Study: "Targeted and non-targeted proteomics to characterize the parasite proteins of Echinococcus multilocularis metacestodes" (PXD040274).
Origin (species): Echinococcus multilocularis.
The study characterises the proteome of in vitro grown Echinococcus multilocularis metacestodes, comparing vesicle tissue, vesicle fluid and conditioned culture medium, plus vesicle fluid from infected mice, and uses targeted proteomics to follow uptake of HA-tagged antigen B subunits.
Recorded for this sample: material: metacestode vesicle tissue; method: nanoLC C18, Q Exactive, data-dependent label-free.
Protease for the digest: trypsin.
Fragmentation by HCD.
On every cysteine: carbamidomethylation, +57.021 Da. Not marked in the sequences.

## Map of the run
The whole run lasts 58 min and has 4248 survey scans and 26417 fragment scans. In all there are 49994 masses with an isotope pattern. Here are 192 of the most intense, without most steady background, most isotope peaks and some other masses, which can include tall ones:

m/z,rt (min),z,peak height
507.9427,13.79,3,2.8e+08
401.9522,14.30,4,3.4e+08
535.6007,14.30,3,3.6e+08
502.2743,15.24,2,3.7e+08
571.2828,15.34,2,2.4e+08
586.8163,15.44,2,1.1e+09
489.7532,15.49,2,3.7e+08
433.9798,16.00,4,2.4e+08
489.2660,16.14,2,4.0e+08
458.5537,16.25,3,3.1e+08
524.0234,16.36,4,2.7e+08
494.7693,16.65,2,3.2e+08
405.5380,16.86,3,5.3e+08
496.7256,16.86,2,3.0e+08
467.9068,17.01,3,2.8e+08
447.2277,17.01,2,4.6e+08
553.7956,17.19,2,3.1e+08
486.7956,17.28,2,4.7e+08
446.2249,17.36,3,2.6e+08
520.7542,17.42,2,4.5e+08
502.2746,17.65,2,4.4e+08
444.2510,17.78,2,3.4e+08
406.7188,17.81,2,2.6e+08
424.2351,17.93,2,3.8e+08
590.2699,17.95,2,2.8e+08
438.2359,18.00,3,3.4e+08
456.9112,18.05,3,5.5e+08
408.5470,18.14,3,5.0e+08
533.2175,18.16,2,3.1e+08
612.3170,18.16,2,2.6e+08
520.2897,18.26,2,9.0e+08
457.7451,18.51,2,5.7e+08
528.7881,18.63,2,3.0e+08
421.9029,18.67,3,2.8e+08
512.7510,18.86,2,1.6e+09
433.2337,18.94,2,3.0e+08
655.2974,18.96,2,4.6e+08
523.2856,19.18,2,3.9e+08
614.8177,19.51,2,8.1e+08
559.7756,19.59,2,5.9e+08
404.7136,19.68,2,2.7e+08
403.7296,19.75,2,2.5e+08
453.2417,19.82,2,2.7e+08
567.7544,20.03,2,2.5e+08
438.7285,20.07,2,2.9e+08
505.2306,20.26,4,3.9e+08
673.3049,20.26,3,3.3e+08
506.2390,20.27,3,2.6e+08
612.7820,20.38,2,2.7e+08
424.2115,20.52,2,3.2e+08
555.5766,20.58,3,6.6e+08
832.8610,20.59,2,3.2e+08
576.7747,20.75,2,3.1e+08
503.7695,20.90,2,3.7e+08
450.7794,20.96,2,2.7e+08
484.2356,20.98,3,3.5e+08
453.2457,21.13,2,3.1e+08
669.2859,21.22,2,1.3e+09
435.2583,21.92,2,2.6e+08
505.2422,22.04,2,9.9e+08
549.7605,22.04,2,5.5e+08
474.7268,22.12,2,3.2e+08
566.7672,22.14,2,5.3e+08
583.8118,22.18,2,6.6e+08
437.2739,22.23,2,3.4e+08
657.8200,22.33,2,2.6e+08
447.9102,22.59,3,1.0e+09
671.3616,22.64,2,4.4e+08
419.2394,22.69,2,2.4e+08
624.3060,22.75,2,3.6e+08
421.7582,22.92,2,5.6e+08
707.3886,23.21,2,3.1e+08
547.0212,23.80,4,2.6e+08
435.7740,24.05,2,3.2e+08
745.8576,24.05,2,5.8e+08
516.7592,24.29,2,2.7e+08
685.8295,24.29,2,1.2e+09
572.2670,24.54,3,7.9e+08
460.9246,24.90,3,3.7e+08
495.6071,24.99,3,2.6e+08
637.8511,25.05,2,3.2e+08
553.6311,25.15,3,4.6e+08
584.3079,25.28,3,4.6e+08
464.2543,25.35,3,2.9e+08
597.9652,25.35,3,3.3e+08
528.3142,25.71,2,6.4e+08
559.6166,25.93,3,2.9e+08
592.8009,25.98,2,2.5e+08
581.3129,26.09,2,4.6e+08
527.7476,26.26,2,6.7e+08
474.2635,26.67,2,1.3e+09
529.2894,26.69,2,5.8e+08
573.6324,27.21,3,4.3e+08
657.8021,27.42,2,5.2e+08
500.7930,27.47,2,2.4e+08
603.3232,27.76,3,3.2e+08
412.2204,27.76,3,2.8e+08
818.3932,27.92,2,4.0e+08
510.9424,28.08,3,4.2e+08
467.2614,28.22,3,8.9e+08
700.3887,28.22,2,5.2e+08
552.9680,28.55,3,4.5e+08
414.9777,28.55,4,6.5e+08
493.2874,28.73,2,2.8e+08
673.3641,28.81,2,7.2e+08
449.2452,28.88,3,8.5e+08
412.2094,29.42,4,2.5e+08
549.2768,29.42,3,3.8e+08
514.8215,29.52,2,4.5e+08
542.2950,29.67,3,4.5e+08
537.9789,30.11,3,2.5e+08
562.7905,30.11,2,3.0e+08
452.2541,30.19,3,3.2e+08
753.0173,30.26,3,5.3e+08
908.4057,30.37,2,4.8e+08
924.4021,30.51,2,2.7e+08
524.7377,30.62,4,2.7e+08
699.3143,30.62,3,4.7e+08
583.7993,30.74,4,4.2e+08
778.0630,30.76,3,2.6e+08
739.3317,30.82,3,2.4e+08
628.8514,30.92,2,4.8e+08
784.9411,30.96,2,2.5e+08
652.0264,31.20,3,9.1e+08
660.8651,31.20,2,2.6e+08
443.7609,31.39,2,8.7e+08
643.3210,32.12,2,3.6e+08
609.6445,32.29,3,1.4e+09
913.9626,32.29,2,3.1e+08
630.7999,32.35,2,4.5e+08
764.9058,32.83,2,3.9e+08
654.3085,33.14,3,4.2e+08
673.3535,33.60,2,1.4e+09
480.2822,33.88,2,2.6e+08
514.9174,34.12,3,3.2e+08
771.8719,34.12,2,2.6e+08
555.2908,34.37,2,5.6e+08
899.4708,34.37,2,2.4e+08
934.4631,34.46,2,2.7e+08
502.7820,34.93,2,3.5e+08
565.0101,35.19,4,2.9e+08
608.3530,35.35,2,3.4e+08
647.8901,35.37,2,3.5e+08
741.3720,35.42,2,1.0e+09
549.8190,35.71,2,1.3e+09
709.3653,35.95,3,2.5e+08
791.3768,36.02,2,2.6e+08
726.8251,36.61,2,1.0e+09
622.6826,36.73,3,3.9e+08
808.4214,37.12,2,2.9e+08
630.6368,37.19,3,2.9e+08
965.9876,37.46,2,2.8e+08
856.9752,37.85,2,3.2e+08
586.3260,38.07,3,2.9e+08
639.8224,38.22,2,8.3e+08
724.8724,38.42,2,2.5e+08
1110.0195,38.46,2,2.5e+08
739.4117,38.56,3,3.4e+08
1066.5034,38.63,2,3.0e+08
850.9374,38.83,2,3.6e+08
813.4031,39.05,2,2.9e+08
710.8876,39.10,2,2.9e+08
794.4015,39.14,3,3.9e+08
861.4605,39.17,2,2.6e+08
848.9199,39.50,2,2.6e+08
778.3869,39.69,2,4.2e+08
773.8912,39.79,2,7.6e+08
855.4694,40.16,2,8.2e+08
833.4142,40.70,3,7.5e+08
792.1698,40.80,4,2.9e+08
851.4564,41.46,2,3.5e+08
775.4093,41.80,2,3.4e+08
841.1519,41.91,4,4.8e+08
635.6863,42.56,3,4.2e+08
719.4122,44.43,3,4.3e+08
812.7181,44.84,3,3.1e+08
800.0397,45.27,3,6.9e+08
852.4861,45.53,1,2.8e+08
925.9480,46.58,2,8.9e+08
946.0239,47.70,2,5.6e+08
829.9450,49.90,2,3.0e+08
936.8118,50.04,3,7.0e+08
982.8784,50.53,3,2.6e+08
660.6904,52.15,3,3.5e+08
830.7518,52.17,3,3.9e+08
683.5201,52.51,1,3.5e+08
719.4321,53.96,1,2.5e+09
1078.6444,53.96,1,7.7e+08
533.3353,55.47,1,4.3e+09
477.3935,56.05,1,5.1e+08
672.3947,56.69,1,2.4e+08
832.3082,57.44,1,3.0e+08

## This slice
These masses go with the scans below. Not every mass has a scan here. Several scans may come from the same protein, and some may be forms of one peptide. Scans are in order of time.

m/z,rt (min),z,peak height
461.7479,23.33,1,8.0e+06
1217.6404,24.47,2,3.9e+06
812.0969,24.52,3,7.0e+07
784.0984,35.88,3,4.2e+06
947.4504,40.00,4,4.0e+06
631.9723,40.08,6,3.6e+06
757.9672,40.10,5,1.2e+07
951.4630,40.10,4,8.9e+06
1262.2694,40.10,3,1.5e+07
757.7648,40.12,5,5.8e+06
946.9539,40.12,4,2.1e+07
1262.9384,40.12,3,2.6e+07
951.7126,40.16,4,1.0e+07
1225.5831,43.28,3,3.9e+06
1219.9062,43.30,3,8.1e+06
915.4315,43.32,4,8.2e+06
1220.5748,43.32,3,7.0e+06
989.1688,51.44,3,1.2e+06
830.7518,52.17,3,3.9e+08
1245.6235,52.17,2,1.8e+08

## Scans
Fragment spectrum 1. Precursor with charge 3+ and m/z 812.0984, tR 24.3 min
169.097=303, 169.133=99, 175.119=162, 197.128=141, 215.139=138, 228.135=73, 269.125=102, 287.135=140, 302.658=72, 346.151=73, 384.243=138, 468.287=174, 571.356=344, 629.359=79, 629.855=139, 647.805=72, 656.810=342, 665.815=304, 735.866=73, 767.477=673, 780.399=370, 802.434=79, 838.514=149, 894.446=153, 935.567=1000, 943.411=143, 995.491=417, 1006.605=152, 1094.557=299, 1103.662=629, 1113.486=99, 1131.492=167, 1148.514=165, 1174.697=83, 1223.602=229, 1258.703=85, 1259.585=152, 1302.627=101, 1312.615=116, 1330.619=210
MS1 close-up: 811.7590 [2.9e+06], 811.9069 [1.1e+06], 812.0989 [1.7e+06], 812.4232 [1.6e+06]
Candidate peptides:
#1 ELNEGREDSTKAPAPAPVPVTVR with an M+1 precursor | 0.90
Protein: Calpain A (EmuJ_000911200, A0A068Y9K5)
Labelled peaks:
mz,ion
169.10,int(AP)
169.13,int(PV-CO)
175.12,y1
197.13,int(PV)
215.14,a2
228.14,int(LN)
384.24,y7++
468.29,y9++
571.36,y5
656.81,b12-H2O++
665.82,b12++
767.48,y7
838.51,y8
935.57,y9
943.41,b8
1006.61,y10
1103.66,y11
1113.49,b10-H2O
1131.49,b10
1174.70,y12
1259.59,b11
1302.63,a12
1312.62,b12-H2O
1330.62,b12

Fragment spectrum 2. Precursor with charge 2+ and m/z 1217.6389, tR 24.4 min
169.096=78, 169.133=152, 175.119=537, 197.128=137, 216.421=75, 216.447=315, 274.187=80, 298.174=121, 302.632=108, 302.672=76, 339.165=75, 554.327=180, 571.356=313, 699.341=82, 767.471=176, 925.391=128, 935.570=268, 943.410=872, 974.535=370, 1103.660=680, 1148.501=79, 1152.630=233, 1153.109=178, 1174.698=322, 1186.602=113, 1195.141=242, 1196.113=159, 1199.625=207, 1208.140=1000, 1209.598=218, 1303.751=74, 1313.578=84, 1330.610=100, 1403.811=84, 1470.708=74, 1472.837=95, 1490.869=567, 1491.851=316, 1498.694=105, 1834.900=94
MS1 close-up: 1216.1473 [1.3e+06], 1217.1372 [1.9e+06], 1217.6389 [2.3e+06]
Candidate peptides:
#1 ELNEGREDSTKAPAPAPVPVTVR with an M+1 precursor | 0.99
Protein: Calpain A (EmuJ_000911200, A0A068Y9K5)
Labelled peaks:
mz,ion
169.10,int(AP)
169.13,int(PV-CO)
175.12,y1
197.13,int(PV)
274.19,y2
298.17,int(PVT)
339.17,b3-H2O
554.33,y5-NH3
571.36,y5
699.34,b6
767.47,y7
925.39,b8-H2O
935.57,y9
943.41,b8
974.54,y19++
1103.66,y11
1152.63,y22++
1174.70,y12
1208.14,prec-H2O++
1313.58,b12-NH3
1330.61,b12
1403.81,y14
1470.71,a14
1472.84,y15-H2O
1490.87,y15
1498.69,b14

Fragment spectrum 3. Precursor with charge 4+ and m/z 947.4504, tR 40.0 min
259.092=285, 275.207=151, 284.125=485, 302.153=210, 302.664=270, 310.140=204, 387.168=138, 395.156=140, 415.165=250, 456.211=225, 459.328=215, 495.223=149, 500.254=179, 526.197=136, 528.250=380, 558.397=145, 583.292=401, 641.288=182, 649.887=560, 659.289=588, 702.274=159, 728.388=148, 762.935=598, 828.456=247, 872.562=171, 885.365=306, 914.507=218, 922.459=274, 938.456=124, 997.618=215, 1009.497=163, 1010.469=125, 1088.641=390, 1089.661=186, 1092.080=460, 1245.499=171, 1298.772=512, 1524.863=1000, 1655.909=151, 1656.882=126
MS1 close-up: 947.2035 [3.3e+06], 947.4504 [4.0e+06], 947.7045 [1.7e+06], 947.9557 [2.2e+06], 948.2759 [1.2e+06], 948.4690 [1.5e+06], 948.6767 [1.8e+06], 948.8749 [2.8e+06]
Candidate peptides:
#1 ANPTEQMDDSVGVEEPEGMLMPEPISESQVVALKK with an M+2 precursor | 0.80
Protein: Calpain A (EmuJ_000911200, A0A068Y9K5), if the peptide is right
Labelled peaks:
mz,ion
259.09,int(EE)
275.21,y2
284.13,int(PEG)
302.15,int(GML)
415.17,int(PEGM)
456.21,int(PTEQ)
459.33,y4
495.22,b5-H2O
528.25,int(PEGML)
558.40,y5
641.29,b6
649.89,y12++
659.29,int(PEGMLM)
702.27,int(PTEQMD)
728.39,y20+++
762.94,y14++
828.46,y15++
872.56,y8
1088.64,y10
1092.08,y20++
1245.50,b12
1298.77,y12
1524.86,y14
1655.91,y15

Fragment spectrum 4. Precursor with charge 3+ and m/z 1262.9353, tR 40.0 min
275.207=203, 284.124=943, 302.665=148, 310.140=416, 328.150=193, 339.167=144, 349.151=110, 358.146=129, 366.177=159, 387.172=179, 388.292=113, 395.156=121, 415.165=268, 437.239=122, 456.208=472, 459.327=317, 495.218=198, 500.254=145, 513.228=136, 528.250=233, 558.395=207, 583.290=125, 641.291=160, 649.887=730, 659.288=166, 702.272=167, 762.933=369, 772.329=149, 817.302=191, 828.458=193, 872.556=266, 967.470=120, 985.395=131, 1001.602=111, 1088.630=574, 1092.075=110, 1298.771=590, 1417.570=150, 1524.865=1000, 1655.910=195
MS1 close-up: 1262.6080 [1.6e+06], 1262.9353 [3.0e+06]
Candidate peptides:
#1 ANPTEQMDDSVGVEEPEGMLMPEPISESQVVALKK with an M+2 precursor | 0.90
Protein: Calpain A (EmuJ_000911200, A0A068Y9K5)
Labelled peaks:
mz,ion
275.21,y2
284.12,int(PEG)
310.14,int(PTE-H2O)
328.15,int(PTE)
358.15,int(MPE)
366.18,b4-H2O
388.29,y3
415.17,int(PEGM)
437.24,int(PEPI)
456.21,int(PTEQ)
459.33,y4
495.22,b5-H2O
513.23,b5
528.25,int(PEGML)
558.40,y5
641.29,b6
649.89,y12++
659.29,int(PEGMLM)
702.27,int(PTEQMD)
762.93,y14++
772.33,b7
828.46,y15++
872.56,y8
1001.60,y9
1088.63,y10
1092.08,y20++
1298.77,y12
1524.87,y14
1655.91,y15

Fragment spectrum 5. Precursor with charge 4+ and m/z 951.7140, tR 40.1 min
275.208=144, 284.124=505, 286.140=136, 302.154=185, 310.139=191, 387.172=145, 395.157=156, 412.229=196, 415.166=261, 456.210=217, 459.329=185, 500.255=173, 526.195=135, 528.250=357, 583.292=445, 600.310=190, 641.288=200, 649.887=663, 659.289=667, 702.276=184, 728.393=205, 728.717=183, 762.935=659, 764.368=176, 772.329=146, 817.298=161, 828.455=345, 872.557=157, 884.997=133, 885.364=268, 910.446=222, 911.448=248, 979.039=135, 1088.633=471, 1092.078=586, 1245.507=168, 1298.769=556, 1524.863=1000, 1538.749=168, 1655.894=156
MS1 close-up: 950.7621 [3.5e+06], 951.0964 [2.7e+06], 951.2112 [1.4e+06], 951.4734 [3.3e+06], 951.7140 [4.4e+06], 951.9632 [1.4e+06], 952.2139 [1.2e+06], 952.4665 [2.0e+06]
Candidate peptides:
#1 ANPTEQM(+15.99)DDSVGVEEPEGMLMPEPISESQVVALKK with an M+3 precursor | 0.75
#2 ANPTEQMDDSVGVEEPEGM(+15.99)LMPEPISESQVVALKK with an M+3 precursor | 0.05
The fragments leave the site open.
Protein: Calpain A (EmuJ_000911200, A0A068Y9K5)
Labelled peaks under the best match:
mz,ion
275.21,y2
284.12,int(PEG)
286.14,int(GVE)
302.15,int(GML)
415.17,int(PEGM)
456.21,int(PTEQ)
459.33,y4
528.25,int(PEGML)
641.29,b6
649.89,y12++
659.29,int(PEGMLM)
728.39,y20+++
762.94,y14++
828.46,y15++
872.56,y8
885.00,y16++
1088.63,y10
1092.08,y20++
1298.77,y12
1524.86,y14
1655.89,y15

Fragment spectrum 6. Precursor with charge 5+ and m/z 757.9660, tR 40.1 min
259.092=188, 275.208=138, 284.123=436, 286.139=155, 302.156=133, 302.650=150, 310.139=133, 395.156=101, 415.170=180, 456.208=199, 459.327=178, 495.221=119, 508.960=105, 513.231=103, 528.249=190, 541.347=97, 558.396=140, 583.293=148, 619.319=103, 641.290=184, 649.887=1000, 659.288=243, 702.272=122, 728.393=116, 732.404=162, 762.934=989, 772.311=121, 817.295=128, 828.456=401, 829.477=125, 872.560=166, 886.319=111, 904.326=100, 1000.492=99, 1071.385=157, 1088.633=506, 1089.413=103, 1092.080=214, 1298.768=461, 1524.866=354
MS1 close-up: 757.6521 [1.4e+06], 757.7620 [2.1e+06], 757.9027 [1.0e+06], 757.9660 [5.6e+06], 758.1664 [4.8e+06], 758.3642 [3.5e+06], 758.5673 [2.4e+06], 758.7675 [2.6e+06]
Candidate peptides:
#1 ANPTEQMDDSVGVEEPEGMLMPEPISESQVVALKK with an M+1 precursor | 0.90
Protein: Calpain A (EmuJ_000911200, A0A068Y9K5)
Labelled peaks:
mz,ion
259.09,int(EE)
275.21,y2
284.12,int(PEG)
286.14,int(GVE)
302.16,int(GML)
456.21,int(PTEQ)
459.33,y4
495.22,b5-H2O
508.96,y14+++
513.23,b5
528.25,int(PEGML)
558.40,y5
641.29,b6
649.89,y12++
659.29,int(PEGMLM)
702.27,int(PTEQMD)
728.39,y20+++
762.93,y14++
828.46,y15++
872.56,y8
1088.63,y10
1089.41,b10
1092.08,y20++
1298.77,y12
1524.87,y14

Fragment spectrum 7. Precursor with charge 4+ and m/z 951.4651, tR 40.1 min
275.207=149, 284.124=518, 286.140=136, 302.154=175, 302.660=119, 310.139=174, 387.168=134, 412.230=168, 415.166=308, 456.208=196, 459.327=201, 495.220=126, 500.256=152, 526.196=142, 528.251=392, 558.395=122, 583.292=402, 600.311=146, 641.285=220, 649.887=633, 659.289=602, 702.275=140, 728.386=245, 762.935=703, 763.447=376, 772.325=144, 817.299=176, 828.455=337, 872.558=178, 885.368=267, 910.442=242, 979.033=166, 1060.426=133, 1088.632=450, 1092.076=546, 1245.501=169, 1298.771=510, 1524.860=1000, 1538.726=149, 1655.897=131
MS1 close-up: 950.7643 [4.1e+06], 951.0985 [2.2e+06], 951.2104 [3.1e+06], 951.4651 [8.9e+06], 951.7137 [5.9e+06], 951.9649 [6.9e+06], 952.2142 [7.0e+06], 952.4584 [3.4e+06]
Candidate peptides:
#1 ANPTEQM(+15.99)DDSVGVEEPEGMLMPEPISESQVVALKK with an M+2 precursor | 0.85
#2 ANPTEQMDDSVGVEEPEGM(+15.99)LMPEPISESQVVALKK with an M+2 precursor | 0.05
The fragments leave the site open.
Protein: Calpain A (EmuJ_000911200, A0A068Y9K5)
Labelled peaks under the best match:
mz,ion
275.21,y2
284.12,int(PEG)
286.14,int(GVE)
302.15,int(GML)
415.17,int(PEGM)
456.21,int(PTEQ)
459.33,y4
495.22,b5-H2O
528.25,int(PEGML)
558.40,y5
641.29,b6
649.89,y12++
659.29,int(PEGMLM)
728.39,y20+++
762.94,y14++
828.46,y15++
872.56,y8
979.03,y18++
1088.63,y10
1092.08,y20++
1298.77,y12
1524.86,y14
1655.90,y15

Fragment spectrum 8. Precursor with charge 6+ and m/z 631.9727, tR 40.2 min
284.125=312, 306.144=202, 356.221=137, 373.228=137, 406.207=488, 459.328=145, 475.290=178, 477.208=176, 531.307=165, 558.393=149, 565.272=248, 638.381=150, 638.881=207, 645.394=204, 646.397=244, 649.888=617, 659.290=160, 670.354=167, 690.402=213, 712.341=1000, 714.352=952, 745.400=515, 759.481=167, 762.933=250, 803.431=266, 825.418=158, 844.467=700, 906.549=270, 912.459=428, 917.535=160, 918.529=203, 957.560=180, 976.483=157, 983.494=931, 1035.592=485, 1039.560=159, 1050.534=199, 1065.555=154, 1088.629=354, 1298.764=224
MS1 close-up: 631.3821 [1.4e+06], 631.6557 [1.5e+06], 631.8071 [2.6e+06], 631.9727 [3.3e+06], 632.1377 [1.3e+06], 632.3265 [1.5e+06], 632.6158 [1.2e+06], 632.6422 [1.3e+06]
Candidate peptides:
#1 ANPTEQMDDSVGVEEPEGMLMPEPISESQVVALKK with an M+2 precursor | 0.55
#2 AN(+0.98)PTEQMDDSVGVEEPEGMLMPEPISESQVVALKK with an M+1 precursor | 0.05
The extra dalton could be deamidation or an isotope peak.
Protein: Calpain A (EmuJ_000911200, A0A068Y9K5), if the peptide is right
Labelled peaks under the best match:
mz,ion
459.33,y4
558.39,y5
649.89,y12++
762.93,y14++
1088.63,y10
1298.76,y12

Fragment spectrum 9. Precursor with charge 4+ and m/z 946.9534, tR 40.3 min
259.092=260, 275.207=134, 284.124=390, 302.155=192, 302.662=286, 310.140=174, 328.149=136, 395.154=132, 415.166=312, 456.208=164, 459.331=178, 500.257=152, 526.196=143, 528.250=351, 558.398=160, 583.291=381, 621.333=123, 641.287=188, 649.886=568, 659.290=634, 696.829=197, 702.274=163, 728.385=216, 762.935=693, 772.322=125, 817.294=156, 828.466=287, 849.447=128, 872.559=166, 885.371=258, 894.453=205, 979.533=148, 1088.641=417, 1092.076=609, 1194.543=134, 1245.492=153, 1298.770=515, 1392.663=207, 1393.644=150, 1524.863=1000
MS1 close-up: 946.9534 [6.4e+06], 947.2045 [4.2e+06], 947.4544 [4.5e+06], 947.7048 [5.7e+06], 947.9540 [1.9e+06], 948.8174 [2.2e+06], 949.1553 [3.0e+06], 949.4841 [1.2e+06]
Candidate peptides:
#1 ANPTEQMDDSVGVEEPEGMLMPEPISESQVVALKK | 0.90
Protein: Calpain A (EmuJ_000911200, A0A068Y9K5)
Labelled peaks:
mz,ion
259.09,int(EE)
275.21,y2
284.12,int(PEG)
302.16,int(GML)
310.14,int(PTE-H2O)
328.15,int(PTE)
415.17,int(PEGM)
456.21,int(PTEQ)
459.33,y4
528.25,int(PEGML)
558.40,y5
641.29,b6
649.89,y12++
659.29,int(PEGMLM)
702.27,int(PTEQMD)
728.39,y20+++
762.94,y14++
772.32,b7
828.47,y15++
872.56,y8
1088.64,y10
1092.08,y20++
1245.49,b12
1298.77,y12
1524.86,y14

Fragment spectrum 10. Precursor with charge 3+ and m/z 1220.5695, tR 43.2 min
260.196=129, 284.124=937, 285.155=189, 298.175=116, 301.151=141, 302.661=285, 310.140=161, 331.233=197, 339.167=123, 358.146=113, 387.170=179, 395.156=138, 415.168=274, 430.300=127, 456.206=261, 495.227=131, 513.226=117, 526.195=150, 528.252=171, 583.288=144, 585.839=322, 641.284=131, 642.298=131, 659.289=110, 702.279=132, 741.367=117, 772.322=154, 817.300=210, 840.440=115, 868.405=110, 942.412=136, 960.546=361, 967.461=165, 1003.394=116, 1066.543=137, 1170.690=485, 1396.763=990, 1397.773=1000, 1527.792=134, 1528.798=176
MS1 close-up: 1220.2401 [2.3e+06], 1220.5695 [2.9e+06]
Candidate peptides:
#1 ANPTEQMDDSVGVEEPEGMLMPEPISESQVVALK with an M+3 precursor | 0.90
Protein: Calpain A (EmuJ_000911200, A0A068Y9K5)
Labelled peaks:
mz,ion
260.20,y2
284.12,int(PEG)
298.18,int(PIS)
331.23,y3
430.30,y4
456.21,int(PTEQ)
495.23,b5-H2O
513.23,b5
585.84,y11++
641.28,b6
659.29,int(PEGMLM)
772.32,b7
960.55,y9
1170.69,y11
1396.76,y13
1397.77,y13 13C
1527.79,y14
1528.80,y14 13C

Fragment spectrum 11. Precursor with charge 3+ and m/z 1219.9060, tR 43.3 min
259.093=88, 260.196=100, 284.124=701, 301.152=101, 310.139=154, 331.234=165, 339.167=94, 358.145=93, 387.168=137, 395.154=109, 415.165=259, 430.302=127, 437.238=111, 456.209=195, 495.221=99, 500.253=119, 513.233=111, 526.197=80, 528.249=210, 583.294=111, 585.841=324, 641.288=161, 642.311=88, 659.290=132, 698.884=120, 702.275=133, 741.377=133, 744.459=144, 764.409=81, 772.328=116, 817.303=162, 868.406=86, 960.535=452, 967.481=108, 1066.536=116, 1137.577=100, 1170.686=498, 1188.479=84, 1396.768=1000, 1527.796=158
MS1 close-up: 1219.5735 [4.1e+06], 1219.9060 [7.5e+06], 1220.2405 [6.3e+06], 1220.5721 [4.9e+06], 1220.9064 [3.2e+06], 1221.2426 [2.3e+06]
Candidate peptides:
#1 ANPTEQMDDSVGVEEPEGMLMPEPISESQVVALK with an M+1 precursor | 0.90
Protein: Calpain A (EmuJ_000911200, A0A068Y9K5)
Labelled peaks:
mz,ion
259.09,int(EE)
260.20,y2
284.12,int(PEG)
331.23,y3
358.15,int(MPE)
415.17,int(PEGM)
430.30,y4
437.24,int(PEPI)
456.21,int(PTEQ)
495.22,b5-H2O
513.23,b5
528.25,int(PEGML)
585.84,y11++
641.29,b6
642.31,int(PISESQ)
659.29,int(PEGMLM)
698.88,y13++
702.28,int(PTEQMD)
744.46,y7
764.41,y14++
772.33,b7
960.54,y9
1170.69,y11
1188.48,b11
1396.77,y13
1527.80,y14

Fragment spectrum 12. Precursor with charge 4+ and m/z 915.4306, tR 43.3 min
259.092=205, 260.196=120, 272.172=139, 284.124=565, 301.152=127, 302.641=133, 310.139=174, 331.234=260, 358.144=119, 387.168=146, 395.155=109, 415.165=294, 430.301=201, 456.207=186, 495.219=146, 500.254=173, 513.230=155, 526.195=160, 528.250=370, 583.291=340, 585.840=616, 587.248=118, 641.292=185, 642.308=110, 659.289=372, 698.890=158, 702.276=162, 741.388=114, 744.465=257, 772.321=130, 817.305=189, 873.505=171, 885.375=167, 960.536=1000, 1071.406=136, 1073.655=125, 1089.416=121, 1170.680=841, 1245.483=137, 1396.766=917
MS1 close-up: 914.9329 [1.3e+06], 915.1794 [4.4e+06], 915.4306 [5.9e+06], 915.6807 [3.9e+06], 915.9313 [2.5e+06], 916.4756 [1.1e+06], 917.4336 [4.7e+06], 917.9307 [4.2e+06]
Candidate peptides:
#1 ANPTEQMDDSVGVEEPEGMLMPEPISESQVVALK with an M+2 precursor | 0.90
Protein: Calpain A (EmuJ_000911200, A0A068Y9K5)
Labelled peaks:
mz,ion
259.09,int(EE)
260.20,y2
284.12,int(PEG)
331.23,y3
358.14,int(MPE)
415.17,int(PEGM)
430.30,y4
456.21,int(PTEQ)
495.22,b5-H2O
513.23,b5
528.25,int(PEGML)
585.84,y11++
587.25,int(PTEQM)
641.29,b6
642.31,int(PISESQ)
659.29,int(PEGMLM)
698.89,y13++
702.28,int(PTEQMD)
744.47,y7
772.32,b7
873.51,y8
960.54,y9
1071.41,b10-H2O
1089.42,b10
1170.68,y11
1396.77,y13

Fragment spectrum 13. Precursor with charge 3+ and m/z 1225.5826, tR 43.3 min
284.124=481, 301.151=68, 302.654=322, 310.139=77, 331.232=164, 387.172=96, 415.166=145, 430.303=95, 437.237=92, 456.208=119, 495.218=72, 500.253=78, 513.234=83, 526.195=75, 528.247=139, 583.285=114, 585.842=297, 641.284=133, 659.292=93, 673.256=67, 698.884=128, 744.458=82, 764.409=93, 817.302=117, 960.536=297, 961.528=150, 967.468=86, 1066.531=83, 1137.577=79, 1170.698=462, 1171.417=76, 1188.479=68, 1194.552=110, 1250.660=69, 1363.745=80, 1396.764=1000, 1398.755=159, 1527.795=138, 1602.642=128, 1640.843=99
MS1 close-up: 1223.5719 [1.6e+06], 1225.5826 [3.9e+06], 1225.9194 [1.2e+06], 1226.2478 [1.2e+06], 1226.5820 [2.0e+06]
Candidate peptides:
#1 ANPTEQMDDSVGVEEPEGM(+15.99)LMPEPISESQVVALK with an M+2 precursor | 0.85
Protein: Calpain A (EmuJ_000911200, A0A068Y9K5)
Labelled peaks:
mz,ion
284.12,int(PEG)
331.23,y3
430.30,y4
437.24,int(PEPI)
456.21,int(PTEQ)
495.22,b5-H2O
513.23,b5
585.84,y11++
641.28,b6
698.88,y13++
744.46,y7
764.41,y14++
960.54,y9
1188.48,b11
1396.76,y13
1527.80,y14
1602.64,b15

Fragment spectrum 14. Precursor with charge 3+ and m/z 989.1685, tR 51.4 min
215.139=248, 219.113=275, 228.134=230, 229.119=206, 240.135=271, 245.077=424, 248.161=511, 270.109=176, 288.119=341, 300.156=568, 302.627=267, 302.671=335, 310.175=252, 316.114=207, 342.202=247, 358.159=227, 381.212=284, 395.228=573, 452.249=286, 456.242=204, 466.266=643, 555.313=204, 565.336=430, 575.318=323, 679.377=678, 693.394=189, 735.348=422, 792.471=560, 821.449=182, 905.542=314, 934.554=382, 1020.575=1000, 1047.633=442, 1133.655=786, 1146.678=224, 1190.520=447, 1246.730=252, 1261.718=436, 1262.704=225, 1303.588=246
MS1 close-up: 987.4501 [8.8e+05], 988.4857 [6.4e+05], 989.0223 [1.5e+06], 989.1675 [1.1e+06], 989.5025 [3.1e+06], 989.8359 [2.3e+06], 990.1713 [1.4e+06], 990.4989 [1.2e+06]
Candidate peptides:
#1 AFEKVCGPDGEITADELIDILNVAFTK | 0.99
Protein: Calpain A (EmuJ_000911200, A0A068Y9K5)
Labelled peaks:
mz,ion
215.14,int(IT)
219.11,b2
228.13,int(LN)
229.12,int(ID)
245.08,int(DE)
248.16,y2
270.11,int(GPD)
288.12,int(TAD)
300.16,int(GEI)
316.11,int(ADE)
342.20,int(LID)
358.16,int(DEL)
395.23,y3
456.24,int(DILN)
466.27,y4
565.34,y5
575.32,b5
679.38,y6
735.35,b6
792.47,y7
905.54,y8
1020.58,y9
1133.66,y10
1190.52,b11
1246.73,y11
1303.59,b12

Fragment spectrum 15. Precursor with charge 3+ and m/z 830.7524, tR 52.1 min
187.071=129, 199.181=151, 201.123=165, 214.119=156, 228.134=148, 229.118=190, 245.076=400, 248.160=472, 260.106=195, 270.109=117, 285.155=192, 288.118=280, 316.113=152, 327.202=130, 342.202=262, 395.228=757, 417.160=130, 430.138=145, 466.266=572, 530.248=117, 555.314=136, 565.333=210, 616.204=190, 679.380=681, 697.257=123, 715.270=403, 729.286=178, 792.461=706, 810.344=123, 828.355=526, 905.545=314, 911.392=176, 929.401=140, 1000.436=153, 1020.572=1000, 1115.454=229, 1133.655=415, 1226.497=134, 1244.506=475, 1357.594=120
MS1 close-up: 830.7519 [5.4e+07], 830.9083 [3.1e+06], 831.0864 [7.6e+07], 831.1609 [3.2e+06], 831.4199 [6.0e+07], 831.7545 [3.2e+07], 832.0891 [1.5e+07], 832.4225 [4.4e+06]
Against scan 14, the neutral mass is about 475.25 Da lighter. Shared peaks include scan 14's y3, y4, y5, y6, y7, y8, y9 and y10. Shifted by that mass: that scan's b6 to 260.11 (b2 here), b11 to 715.27 (b7 here), b12 to 828.36 (b8 here).
Candidate peptides:
#1 VCGPDGEITADELIDILNVAFTK | 0.99
Protein: Calpain A (EmuJ_000911200, A0A068Y9K5)
Labelled peaks:
mz,ion
187.07,int(GE)
201.12,int(ID-CO)
214.12,int(NV)
228.13,int(LN)
229.12,int(ID)
245.08,int(DE)
248.16,y2
260.11,b2
270.11,int(GPD)
285.16,int(NVA)
288.12,int(TAD)
316.11,int(ADE)
327.20,int(LNV)
342.20,int(LID)
395.23,y3
417.16,int(TADE)
430.14,int(CGPD)
466.27,y4
565.33,y5
679.38,y6
697.26,b7-H2O
715.27,b7
792.46,y7
810.34,b8-H2O
828.36,b8
905.55,y8
911.39,b9-H2O
929.40,b9
1000.44,b10
1020.57,y9
1133.66,y10
1226.50,b12-H2O
1244.51,b12
1357.59,b13

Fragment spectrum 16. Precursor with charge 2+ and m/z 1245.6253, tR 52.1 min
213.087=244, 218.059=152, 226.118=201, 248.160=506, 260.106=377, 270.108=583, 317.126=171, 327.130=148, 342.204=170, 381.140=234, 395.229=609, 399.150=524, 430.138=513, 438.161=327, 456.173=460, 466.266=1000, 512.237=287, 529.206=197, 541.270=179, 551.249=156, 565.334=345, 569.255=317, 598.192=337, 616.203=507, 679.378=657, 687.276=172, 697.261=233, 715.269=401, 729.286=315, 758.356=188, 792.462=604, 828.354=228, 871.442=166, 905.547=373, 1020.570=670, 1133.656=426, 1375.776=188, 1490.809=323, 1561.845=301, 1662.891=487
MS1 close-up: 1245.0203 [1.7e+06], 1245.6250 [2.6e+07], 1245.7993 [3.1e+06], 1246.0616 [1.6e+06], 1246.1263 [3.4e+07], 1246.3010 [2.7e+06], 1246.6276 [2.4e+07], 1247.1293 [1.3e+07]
Same neutral mass as scan 15, at another charge and at about the same time. The peaks in common include that scan's y3, y4, y5, y6, y7, y8, y9 and y10.
Candidate peptides:
#1 VCGPDGEITADELIDILNVAFTK | 0.99
Protein: Calpain A (EmuJ_000911200, A0A068Y9K5)
Labelled peaks:
mz,ion
213.09,int(PD)
218.06,int(CG)
248.16,y2
260.11,b2
270.11,int(GPD)
317.13,b3
327.13,int(GPDG)
342.20,int(LID)
395.23,y3
399.15,int(PDGE)
430.14,int(CGPD)
466.27,y4
512.24,int(PDGEI)
529.21,b5
565.33,y5
679.38,y6
687.28,a7
697.26,b7-H2O
715.27,b7
792.46,y7
828.35,b8
905.55,y8
1020.57,y9
1133.66,y10
1375.78,y12
1490.81,y13
1561.85,y14
1662.89,y15

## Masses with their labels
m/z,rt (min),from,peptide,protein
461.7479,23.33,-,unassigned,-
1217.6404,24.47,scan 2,ELNEGREDSTKAPAPAPVPVTVR with an M+1 precursor,Calpain A (A0A068Y9K5)
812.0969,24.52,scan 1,ELNEGREDSTKAPAPAPVPVTVR with an M+1 precursor,Calpain A (A0A068Y9K5)
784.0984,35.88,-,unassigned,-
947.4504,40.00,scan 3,ANPTEQMDDSVGVEEPEGMLMPEPISESQVVALKK with an M+2 precursor (uncertain),"Calpain A (A0A068Y9K5), if the peptide is right"
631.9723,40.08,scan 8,ANPTEQMDDSVGVEEPEGMLMPEPISESQVVALKK with an M+2 precursor (uncertain),"Calpain A (A0A068Y9K5), if the peptide is right"
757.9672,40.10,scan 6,ANPTEQMDDSVGVEEPEGMLMPEPISESQVVALKK with an M+1 precursor,Calpain A (A0A068Y9K5)
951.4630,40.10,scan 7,ANPTEQM(+15.99)DDSVGVEEPEGMLMPEPISESQVVALKK with an M+2 precursor (site uncertain),Calpain A (A0A068Y9K5)
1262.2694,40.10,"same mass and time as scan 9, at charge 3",ANPTEQMDDSVGVEEPEGMLMPEPISESQVVALKK,Calpain A (A0A068Y9K5)
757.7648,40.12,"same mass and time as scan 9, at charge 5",ANPTEQMDDSVGVEEPEGMLMPEPISESQVVALKK,Calpain A (A0A068Y9K5)
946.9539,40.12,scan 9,ANPTEQMDDSVGVEEPEGMLMPEPISESQVVALKK,Calpain A (A0A068Y9K5)
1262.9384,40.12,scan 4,ANPTEQMDDSVGVEEPEGMLMPEPISESQVVALKK with an M+2 precursor,Calpain A (A0A068Y9K5)
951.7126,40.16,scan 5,ANPTEQM(+15.99)DDSVGVEEPEGMLMPEPISESQVVALKK with an M+3 precursor (site uncertain),Calpain A (A0A068Y9K5)
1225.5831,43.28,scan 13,ANPTEQMDDSVGVEEPEGM(+15.99)LMPEPISESQVVALK with an M+2 precursor,Calpain A (A0A068Y9K5)
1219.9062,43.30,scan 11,ANPTEQMDDSVGVEEPEGMLMPEPISESQVVALK with an M+1 precursor,Calpain A (A0A068Y9K5)
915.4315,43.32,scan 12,ANPTEQMDDSVGVEEPEGMLMPEPISESQVVALK with an M+2 precursor,Calpain A (A0A068Y9K5)
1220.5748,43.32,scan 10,ANPTEQMDDSVGVEEPEGMLMPEPISESQVVALK with an M+3 precursor,Calpain A (A0A068Y9K5)
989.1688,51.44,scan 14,AFEKVCGPDGEITADELIDILNVAFTK,Calpain A (A0A068Y9K5)
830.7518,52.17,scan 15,VCGPDGEITADELIDILNVAFTK,Calpain A (A0A068Y9K5)
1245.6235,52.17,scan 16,VCGPDGEITADELIDILNVAFTK,Calpain A (A0A068Y9K5)

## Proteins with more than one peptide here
- Scans 1, 2, 4, 5, 6, 7, 9, 10, 11, 12, 13, 14, 15 and 16: 5 peptides of Calpain A (EmuJ_000911200, A0A068Y9K5). These scans cover residues 571-655 of its 822 residues. Scans 3 and 8 may belong here too.